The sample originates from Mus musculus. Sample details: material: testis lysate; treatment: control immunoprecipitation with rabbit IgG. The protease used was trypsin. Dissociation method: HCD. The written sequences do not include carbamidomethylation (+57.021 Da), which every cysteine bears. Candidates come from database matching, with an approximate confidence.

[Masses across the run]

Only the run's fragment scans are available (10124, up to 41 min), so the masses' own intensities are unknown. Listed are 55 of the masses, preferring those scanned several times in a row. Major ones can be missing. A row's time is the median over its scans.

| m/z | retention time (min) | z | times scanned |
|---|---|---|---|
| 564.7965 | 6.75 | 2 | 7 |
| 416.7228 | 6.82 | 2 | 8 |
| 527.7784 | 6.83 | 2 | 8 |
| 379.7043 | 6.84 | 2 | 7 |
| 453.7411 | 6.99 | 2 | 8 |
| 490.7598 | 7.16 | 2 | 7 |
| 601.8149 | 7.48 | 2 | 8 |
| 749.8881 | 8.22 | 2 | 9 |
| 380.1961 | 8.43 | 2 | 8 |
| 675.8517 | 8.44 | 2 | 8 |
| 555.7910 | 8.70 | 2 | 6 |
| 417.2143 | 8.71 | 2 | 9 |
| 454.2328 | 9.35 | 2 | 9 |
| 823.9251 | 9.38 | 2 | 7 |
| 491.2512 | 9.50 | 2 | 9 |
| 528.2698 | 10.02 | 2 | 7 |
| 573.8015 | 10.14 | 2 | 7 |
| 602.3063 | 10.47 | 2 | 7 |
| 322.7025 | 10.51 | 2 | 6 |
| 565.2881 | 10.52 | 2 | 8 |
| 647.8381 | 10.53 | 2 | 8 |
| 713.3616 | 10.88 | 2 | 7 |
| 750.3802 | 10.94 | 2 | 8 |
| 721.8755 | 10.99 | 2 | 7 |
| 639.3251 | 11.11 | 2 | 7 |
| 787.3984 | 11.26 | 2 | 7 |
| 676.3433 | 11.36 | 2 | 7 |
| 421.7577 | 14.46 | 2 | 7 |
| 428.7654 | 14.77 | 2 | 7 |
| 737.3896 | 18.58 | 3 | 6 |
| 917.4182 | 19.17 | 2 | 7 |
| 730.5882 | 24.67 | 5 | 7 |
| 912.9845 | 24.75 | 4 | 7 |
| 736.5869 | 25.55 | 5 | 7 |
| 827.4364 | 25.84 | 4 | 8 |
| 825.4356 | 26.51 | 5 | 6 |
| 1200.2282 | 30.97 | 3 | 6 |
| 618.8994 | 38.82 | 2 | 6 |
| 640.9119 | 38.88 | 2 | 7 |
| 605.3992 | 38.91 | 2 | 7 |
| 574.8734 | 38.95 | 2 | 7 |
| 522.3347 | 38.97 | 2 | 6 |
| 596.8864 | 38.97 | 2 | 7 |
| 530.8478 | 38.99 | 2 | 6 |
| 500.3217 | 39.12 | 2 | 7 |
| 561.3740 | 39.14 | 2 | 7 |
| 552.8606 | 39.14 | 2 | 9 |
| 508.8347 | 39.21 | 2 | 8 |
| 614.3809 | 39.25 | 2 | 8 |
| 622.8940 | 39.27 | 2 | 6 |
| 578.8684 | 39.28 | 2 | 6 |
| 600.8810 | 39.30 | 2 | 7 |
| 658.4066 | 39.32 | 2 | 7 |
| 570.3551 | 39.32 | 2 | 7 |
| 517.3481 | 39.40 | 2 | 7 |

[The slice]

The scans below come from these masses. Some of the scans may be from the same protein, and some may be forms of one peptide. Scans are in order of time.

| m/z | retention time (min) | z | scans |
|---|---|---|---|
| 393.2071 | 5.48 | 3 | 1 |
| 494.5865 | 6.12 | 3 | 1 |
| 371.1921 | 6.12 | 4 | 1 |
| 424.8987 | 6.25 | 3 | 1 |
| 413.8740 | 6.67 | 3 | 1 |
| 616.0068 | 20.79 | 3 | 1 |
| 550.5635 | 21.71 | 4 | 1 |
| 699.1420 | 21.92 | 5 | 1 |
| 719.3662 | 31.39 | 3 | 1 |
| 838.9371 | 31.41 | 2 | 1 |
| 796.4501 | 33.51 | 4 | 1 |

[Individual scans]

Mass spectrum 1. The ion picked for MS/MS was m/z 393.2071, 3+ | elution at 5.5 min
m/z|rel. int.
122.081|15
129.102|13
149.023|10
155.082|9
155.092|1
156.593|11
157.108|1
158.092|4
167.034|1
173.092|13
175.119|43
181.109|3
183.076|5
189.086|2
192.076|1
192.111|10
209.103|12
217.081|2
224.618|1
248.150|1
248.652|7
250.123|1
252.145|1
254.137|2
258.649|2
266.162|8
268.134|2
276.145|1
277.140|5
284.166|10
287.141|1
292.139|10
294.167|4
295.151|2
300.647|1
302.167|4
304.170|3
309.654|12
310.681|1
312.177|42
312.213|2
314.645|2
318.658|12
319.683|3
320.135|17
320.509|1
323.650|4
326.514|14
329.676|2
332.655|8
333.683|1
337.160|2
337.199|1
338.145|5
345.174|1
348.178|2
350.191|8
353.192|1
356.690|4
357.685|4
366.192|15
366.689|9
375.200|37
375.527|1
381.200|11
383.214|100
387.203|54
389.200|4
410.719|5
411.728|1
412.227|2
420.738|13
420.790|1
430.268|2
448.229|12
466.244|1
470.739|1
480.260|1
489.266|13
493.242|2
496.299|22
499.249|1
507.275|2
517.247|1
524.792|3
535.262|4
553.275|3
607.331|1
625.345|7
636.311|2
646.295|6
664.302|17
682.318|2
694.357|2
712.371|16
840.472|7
Candidate: EAHKSEIAHR (confident, 99%)
Matched peaks:
ion	m/z
y2^2+	156.593
y1-18	157.108
y1-17	158.092
a2	173.092
y1	175.119
int AH-28	181.109
b2-18	183.076
int SE-28	189.086
y3^2+	192.111
int AH	209.103
int SE	217.081
b4-18^2+	224.618
y4^2+	248.652
int HK	266.162
b5-18^2+	268.134
b5^2+	277.140
y2-18	294.167
y2-17	295.151
y5-18^2+	304.170
y2	312.177
b3-18	320.135
y8^3+	326.514
b6-18^2+	332.655
int AHK	337.199
b3	338.145
int KSE	345.174
y6-17^2+	348.178
y9^3+	350.191
int HKS	353.192
y6^2+	356.690
y3-17	366.192
y3	383.214
precursor-18^3+	387.203
b7-18^2+	389.200
y7-18^2+	411.728
y7-17^2+	412.227
y7^2+	420.738
b4-18	448.229
b4	466.244
y8-18^2+	480.260
y8^2+	489.266
b9-18^2+	493.242
y4	496.299
y9^2+	524.792
b5-18	535.262
b5	553.275
y5-18	607.331
y5	625.345
b6-18	664.302
b6	682.318
y6-18	694.357
y6	712.371
y7	840.472

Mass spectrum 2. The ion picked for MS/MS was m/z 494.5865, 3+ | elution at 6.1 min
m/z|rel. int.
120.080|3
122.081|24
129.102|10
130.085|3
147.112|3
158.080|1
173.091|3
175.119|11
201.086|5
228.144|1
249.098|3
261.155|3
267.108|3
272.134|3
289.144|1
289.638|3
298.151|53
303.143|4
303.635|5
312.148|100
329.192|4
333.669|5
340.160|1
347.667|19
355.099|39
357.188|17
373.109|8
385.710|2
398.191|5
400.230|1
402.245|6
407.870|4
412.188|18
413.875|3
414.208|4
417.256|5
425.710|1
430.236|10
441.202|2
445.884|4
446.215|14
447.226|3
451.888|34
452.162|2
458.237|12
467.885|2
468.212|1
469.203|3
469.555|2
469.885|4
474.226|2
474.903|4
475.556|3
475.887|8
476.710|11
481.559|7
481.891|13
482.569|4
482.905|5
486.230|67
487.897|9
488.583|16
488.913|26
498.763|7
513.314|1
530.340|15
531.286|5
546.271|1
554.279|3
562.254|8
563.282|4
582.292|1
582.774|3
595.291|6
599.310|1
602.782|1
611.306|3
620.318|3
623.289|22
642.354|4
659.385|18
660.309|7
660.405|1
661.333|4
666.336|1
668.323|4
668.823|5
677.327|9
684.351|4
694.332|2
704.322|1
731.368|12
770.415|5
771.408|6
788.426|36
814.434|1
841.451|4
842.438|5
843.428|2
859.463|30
Candidate: RAEEHAEELRNK (confident, 99%)
Matched peaks:
ion	m/z
y1-18	129.102
y1-17	130.085
y1	147.112
int AE-28	173.091
int AE	201.086
b2	228.144
int EH-18	249.098
y2	261.155
int EH	267.108
b5-18^2+	303.143
b5-17^2+	303.635
b5^2+	312.148
a3	329.192
b3-17	340.160
b6^2+	347.667
b3	357.188
y6-18^2+	385.710
y3-17	400.230
b7^2+	412.188
y3	417.256
y7^2+	430.236
a4	458.237
b4-17	469.203
b8^2+	476.710
b4	486.230
precursor-18^3+	488.583
precursor-17^3+	488.913
y8^2+	498.763
y4-17	513.314
y4	530.340
y9-18^2+	554.279
y9^2+	563.282
a5	595.291
b10-17^2+	602.782
b10^2+	611.306
b5	623.289
y5-17	642.354
y5	659.385
b11^2+	668.323
b11^2+ iso1	668.823
b6	694.332
y6-18	770.415
y6-17	771.408
y6	788.426
y7-18	841.451
y7-17	842.438
y7	859.463

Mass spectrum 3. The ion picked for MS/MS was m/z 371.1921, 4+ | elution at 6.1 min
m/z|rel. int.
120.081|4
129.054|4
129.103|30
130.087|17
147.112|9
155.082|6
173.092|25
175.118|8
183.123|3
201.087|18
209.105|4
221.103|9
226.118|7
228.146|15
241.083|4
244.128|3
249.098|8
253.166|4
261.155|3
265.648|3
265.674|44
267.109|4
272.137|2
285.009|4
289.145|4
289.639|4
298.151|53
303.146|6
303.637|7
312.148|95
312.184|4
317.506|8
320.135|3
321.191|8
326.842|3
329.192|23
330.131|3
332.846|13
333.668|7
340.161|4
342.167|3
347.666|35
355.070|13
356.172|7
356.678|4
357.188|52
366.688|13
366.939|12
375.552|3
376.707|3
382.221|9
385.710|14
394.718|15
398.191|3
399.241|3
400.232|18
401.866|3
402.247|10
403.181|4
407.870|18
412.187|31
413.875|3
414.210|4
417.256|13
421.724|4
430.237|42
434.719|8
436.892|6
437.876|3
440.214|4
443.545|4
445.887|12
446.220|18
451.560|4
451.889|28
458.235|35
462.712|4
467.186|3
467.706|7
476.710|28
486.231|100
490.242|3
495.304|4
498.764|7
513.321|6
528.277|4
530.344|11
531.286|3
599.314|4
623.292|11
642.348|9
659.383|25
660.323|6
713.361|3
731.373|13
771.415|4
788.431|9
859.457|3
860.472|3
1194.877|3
Same neutral mass as scan 2, in a different charge state and at about the same time. The peaks in common include that scan's y2, y3, y4, y5, y6, y7, y7^2+ and y8^2+.
Candidate: RAEEHAEELRNK (confident, 99%)
Matched peaks:
ion	m/z
y1-18	129.103
y1-17	130.087
y1	147.112
int AE-28	173.092
int AE	201.087
int HA	209.105
b2	228.146
y2-17	244.128
int EH-18	249.098
y2	261.155
y4^2+	265.674
int EH	267.109
b5-18^2+	303.146
b5-17^2+	303.637
b5^2+	312.148
y5-18^2+	321.191
a3	329.192
int AEE	330.131
y8^3+	332.846
b3-17	340.161
b6^2+	347.666
b3	357.188
precursor-18^4+	366.688
precursor-17^4+	366.939
y6-18^2+	385.710
y6^2+	394.718
y3-17	400.232
b7-18^2+	403.181
b10^3+	407.870
b7^2+	412.187
y3	417.256
y7-17^2+	421.724
y7^2+	430.237
b11^3+	445.887
b11^3+ iso1	446.220
a4	458.235
int AEEH	467.186
b8-18^2+	467.706
b8^2+	476.710
b4	486.231
y8^2+	498.764
y4-17	513.321
int EELR	528.277
y4	530.344
b5	623.292
y5-17	642.348
y5	659.383
y6	788.431
y7	859.457

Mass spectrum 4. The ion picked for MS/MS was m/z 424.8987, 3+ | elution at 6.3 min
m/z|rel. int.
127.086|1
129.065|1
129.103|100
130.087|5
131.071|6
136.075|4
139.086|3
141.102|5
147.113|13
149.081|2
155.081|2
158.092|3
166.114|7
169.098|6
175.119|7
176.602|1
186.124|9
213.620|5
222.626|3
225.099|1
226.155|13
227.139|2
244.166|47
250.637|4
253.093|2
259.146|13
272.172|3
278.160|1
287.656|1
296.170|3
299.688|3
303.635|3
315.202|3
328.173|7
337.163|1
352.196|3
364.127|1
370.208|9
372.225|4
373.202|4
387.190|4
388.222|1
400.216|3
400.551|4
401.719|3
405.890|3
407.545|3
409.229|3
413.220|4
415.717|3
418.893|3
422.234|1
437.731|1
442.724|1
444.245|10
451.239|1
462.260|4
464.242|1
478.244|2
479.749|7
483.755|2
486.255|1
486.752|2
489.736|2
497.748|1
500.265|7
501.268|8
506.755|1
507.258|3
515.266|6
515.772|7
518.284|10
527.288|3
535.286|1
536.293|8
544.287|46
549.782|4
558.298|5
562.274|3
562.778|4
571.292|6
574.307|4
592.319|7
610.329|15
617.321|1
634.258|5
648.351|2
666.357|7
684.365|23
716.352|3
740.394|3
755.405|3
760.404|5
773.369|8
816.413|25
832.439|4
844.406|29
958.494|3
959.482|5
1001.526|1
Candidate: GKGNRPGYAGAPK (confident, 99%)
Matched peaks:
ion	m/z
y1-18	129.103
y1-17	130.087
immonium Y	136.075
y1	147.113
b2-17	169.098
b2	186.124
y5-17^2+	213.620
y2-18	226.155
y2-17	227.139
y2	244.166
y3	315.202
int GNR	328.173
y4	372.225
y12^3+	405.890
b8^2+	415.717
precursor-18^3+	418.893
b9-17^2+	442.724
b9^2+	451.239
b10^2+	479.749
b11-17^2+	506.755
y10-17^2+	507.258
b11^2+	515.266
y10^2+	515.772
y11^2+	544.287
y8	760.404
b10	958.494

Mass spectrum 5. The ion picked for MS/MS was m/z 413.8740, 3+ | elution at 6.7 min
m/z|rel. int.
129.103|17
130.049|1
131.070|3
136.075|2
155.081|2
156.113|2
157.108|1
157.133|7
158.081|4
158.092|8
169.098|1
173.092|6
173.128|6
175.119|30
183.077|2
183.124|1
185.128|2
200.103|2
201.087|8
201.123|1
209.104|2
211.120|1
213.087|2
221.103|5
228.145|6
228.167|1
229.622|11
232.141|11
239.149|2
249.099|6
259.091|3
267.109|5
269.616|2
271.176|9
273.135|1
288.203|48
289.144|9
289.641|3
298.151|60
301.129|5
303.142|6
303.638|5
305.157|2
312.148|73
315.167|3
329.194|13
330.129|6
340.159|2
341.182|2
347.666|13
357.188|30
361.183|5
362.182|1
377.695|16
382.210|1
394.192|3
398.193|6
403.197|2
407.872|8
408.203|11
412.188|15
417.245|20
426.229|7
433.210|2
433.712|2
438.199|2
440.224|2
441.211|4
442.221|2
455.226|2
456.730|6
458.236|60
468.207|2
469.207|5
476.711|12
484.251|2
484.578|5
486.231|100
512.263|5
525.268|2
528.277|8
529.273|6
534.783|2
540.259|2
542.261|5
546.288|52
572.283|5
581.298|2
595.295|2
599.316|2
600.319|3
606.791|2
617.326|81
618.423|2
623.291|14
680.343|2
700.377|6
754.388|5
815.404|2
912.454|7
Relative to scan 2, the neutral mass is about 242.14 Da lighter. Recurring here: that scan's b2, b3, b4, b5, b5^2+, b6^2+, b7^2+ and b8^2+. Shifted by that mass: scan 2's y3 to 175.119 (y1 here), y4 to 288.203 (y2 here), y5 to 417.245 (y3 here), y6 to 546.288 (y4 here), y7 to 617.326 (y5 here).
Candidate: RAEEHAEELR (confident, 99%)
Matched peaks:
ion	m/z
y1-18	157.108
y1-17	158.092
int AE-28	173.092
y1	175.119
int AE-18	183.077
int AE	201.087
int HA	209.104
b2-17	211.120
b2	228.145
int EH-18	249.099
int EE	259.091
int EH	267.109
y2-17	271.176
y2	288.203
b5-18^2+	303.142
b5-17^2+	303.638
b5^2+	312.148
a3	329.194
int AEE	330.129
b3-17	340.159
b6^2+	347.666
b3	357.188
y6^2+	377.695
precursor-18^3+	407.872
precursor-17^3+	408.203
b7^2+	412.188
y3	417.245
y7-18^2+	433.210
y7^2+	442.221
a4	458.236
b4-17	469.207
b8^2+	476.711
b4	486.231
y4-18	528.277
y9^2+	542.261
y4	546.288
a5	595.295
y5-18	599.316
y5	617.326
b5	623.291
y6	754.388

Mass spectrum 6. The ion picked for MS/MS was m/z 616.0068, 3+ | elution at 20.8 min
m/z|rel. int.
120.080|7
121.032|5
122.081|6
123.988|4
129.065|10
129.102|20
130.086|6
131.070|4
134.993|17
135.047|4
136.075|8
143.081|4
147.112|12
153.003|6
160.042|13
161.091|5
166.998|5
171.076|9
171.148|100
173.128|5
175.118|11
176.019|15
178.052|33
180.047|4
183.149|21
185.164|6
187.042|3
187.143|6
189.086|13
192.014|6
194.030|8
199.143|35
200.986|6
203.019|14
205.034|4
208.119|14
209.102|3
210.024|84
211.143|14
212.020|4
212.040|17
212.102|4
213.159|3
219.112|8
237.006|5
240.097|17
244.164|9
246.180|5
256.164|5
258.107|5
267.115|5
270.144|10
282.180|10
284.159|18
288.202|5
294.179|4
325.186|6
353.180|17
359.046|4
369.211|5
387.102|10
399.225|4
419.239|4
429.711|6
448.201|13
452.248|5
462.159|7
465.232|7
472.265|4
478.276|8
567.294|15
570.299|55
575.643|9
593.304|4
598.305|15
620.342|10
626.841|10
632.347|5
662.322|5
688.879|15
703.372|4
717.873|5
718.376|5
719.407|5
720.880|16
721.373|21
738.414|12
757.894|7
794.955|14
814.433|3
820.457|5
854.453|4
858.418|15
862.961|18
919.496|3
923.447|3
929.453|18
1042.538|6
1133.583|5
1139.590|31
Candidate: EQLVLRESATVTCLVK (probable, 90%)
Matched peaks:
ion	m/z
y1-18	129.102
y1-17	130.086
y1	147.112
b2-18	240.097
y2	246.180
b2	258.107
b3-18	353.180
b4-18	452.248
y5	620.342
y12^2+	688.879
y6	719.407
y13^2+	738.414
y14^2+	794.955
y7	820.457

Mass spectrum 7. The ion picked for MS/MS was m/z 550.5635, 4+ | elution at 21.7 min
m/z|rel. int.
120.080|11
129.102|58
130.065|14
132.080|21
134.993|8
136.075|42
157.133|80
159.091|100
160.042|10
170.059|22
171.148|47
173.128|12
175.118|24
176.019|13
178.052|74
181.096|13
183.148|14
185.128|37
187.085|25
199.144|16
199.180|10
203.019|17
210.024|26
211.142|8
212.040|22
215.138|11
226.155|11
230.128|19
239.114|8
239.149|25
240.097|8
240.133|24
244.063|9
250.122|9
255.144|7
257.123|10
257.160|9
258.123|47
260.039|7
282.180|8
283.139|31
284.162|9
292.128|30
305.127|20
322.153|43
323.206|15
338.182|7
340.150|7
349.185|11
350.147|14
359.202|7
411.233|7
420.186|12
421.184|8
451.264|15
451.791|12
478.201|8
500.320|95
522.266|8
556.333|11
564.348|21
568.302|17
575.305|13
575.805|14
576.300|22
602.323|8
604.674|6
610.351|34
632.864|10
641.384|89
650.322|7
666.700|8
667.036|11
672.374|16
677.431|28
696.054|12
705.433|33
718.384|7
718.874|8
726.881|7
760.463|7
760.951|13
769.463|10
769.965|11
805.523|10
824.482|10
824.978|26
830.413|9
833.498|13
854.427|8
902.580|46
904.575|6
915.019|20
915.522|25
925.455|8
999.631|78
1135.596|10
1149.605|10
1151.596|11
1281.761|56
Candidate: LAWYQQKPGQPPKLLIYR (confident, 99%)
Matched peaks:
ion	m/z
immonium Y	136.075
a2	157.133
immonium W	159.091
y1	175.118
b2	185.128
int KP	226.155
int AW-28	230.128
int QQ	257.123
int QK	257.160
int AW	258.123
int PGQ	283.139
int YQ	292.128
int WY-28	322.153
int PPK	323.206
y2	338.182
int WY	350.147
int QKPG	411.233
int YQQ	420.186
int AWY	421.184
y3	451.264
y7^2+	451.791
y8^2+	500.320
y4	564.348
y15^3+	610.351
y11-17^2+	632.864
y11^2+	641.384
y16^3+	672.374
y5	677.431
y17^3+	696.054
y12^2+	705.433
y13-17^2+	760.951
y13^2+	769.463
y13^2+ iso1	769.965
y6	805.523
y14-17^2+	824.978
y14^2+	833.498
y7	902.580
y15^2+	915.019
y15^2+ iso1	915.522
y8	999.631
y11	1281.761

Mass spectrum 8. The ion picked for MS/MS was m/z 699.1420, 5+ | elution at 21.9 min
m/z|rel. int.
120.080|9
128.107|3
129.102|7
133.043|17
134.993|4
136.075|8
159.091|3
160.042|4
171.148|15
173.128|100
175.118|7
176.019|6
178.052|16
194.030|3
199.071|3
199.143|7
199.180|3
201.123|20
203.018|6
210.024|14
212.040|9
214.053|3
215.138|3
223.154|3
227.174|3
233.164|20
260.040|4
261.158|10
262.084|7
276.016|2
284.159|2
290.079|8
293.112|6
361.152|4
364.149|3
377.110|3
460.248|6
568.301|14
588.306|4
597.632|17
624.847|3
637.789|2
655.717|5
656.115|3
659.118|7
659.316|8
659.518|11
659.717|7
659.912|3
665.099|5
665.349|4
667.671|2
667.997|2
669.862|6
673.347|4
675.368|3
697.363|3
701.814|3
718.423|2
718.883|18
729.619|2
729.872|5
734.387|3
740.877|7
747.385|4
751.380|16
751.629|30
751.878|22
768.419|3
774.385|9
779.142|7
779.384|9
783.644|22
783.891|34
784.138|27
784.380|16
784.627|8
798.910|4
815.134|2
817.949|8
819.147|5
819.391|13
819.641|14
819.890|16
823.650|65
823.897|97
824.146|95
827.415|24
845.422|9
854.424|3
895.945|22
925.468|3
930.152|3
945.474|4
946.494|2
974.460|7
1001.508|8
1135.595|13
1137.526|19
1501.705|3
Candidate: SLCESEEQRLLEQVHGEEERAHQSILTQR (probable, 90%)
Matched peaks:
ion	m/z
immonium C(cam)	133.043
a2	173.128
y1	175.118
b2	201.123
b3	361.152
y15^3+	597.632
y27^5+	659.118
y27^5+ iso1	659.316
y27^5+ iso2	659.518
y27^5+ iso3	659.717
y11^2+	669.862
y17^3+	673.347
y12^2+	734.387
y13^2+	798.910
y14^2+	827.415
y15^2+	895.945
y16^2+	945.474
y25^3+	1001.508

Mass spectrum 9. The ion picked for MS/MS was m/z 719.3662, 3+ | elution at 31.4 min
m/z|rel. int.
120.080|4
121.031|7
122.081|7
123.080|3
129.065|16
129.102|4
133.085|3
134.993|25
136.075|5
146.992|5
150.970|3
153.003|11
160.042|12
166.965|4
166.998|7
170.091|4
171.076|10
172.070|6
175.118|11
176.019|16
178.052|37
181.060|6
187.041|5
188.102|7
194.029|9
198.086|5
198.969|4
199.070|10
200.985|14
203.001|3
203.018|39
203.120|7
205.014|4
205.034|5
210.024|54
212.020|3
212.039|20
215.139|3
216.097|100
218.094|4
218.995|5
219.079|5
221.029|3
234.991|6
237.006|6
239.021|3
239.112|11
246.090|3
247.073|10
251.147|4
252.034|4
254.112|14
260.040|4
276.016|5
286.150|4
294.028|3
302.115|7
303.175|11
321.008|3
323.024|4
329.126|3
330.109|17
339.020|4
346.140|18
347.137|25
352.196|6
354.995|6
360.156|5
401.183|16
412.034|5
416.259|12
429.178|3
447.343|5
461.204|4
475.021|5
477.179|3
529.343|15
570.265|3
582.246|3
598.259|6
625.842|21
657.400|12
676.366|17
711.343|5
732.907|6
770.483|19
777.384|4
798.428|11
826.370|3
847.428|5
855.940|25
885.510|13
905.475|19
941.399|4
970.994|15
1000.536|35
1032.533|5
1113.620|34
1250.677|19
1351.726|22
Candidate: TNMVDMITHLDDLQLIQR (confident, 99%)
Matched peaks:
ion	m/z
y1	175.118
a2	188.102
b2-18	198.086
b2-17	199.070
int IT	215.139
b2	216.097
int NM-28	218.094
int DM-28	219.079
int TH	239.112
int NM	246.090
int DM	247.073
int HL	251.147
y2-17	286.150
y2	303.175
b3-18	329.126
b3-17	330.109
int MVD	346.140
b3	347.137
int ITH	352.196
int DMI	360.156
y3	416.259
b4-17	429.178
int DMIT	461.204
int MVDM	477.179
y4	529.343
b10-17^2+	570.265
y10^2+	625.842
y5	657.400
y11^2+	676.366
y12^2+	732.907
y6	770.483
y13^2+	798.428
y14-17^2+	847.428
y14^2+	855.940
y7	885.510
y15^2+	905.475
y16^2+	970.994
y8	1000.536
y9	1113.620
y10	1250.677
y11	1351.726

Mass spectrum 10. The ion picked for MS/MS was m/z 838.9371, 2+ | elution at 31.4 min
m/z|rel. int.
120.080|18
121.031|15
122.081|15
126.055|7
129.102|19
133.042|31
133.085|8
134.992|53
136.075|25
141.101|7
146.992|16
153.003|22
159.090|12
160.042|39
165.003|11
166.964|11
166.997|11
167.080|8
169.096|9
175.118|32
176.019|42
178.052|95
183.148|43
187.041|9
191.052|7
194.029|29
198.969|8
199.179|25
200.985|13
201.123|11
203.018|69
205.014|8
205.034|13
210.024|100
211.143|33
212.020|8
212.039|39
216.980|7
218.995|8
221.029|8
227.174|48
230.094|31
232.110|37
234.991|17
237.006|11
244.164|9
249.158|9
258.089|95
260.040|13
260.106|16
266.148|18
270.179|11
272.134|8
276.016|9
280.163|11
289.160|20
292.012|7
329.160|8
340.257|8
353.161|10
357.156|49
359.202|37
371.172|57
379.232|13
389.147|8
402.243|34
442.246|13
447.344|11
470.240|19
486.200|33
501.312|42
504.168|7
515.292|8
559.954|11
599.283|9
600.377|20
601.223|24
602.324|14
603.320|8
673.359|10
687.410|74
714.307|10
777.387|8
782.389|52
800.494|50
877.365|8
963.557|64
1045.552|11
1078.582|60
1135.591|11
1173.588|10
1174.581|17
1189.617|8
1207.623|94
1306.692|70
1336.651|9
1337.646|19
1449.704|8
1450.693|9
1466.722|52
Candidate: unidentified

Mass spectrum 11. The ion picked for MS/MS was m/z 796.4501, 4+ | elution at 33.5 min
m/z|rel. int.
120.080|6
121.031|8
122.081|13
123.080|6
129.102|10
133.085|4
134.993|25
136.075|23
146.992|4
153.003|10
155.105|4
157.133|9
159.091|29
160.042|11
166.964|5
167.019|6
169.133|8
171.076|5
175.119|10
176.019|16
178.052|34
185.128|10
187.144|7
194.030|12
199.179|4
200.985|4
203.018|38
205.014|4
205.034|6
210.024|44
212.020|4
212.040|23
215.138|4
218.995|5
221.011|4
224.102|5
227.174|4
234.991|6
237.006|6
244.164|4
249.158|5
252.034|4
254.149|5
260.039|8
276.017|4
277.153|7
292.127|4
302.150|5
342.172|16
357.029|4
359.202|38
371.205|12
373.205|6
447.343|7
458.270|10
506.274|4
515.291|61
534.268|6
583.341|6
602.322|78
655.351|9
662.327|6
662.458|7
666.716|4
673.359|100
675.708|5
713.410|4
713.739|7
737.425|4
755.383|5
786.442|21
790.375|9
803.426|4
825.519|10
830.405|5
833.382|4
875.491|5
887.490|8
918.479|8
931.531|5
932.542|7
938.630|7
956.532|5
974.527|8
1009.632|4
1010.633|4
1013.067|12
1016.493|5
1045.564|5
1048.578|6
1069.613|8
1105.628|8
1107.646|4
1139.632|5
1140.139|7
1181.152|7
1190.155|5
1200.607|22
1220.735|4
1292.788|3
Candidate: LAWFQQKPGQPPKLLIYKASTLASGVPSR at M+1 (possible, 60%); LAWFQQ[+0.9840]KPGQPPKLLIYKASTLASGVPSR (unlikely, 10%); LAWFQ[+0.9840]QKPGQPPKLLIYKASTLASGVPSR (unlikely, 10%); LAWFQQKPGQ[+0.9840]PPKLLIYKASTLASGVPSR (unlikely, 10%)
Matched peaks for the leading candidate:
ion	m/z
immonium F	120.080
immonium Y	136.075
a2	157.133
immonium W	159.091
y1	175.119
b2	185.128
int TL-28	187.144
int LL-28	199.179
int TL	215.138
int LL	227.174
int IY-28	249.158
int GVP	254.149
int IY	277.153
y3-17	342.172
y3	359.202
b3	371.205
int ASTL	373.205
y4	458.270
y5	515.291
y6	602.322
y7-18	655.351
int PPKLLI	662.458
y7	673.359
y8	786.442
y9	887.490
y10	974.527
y11	1045.564
b20-17^2+	1139.632
b20-17^2+ iso1	1140.139
b21-17^2+	1190.155

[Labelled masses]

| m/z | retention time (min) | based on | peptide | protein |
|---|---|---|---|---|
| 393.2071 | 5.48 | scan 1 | EAHKSEIAHR | Alb |
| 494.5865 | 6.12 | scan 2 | RAEEHAEELRNK | Bspry |
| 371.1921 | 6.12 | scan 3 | RAEEHAEELRNK | Bspry |
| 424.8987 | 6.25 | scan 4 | GKGNRPGYAGAPK | Ssb |
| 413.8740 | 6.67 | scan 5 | RAEEHAEELR | Bspry |
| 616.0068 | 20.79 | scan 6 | EQLVLRESATVTCLVK | - |
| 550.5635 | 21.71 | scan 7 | LAWYQQKPGQPPKLLIYR | - |
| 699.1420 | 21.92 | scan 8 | SLCESEEQRLLEQVHGEEERAHQSILTQR | Bspry |
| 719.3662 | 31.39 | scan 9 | TNMVDMITHLDDLQLIQR | Bspry |
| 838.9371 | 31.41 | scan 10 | unassigned | - |
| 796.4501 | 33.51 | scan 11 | LAWFQQKPGQPPKLLIYKASTLASGVPSR at M+1 (uncertain) | - |

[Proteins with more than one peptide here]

- Scans 2, 3, 5, 8 and 9: 4 peptides of B box and SPRY domain-containing protein (Bspry, Q80YW5). These scans cover residues 106-117, 167-195 and 210-227 of its 473 residues.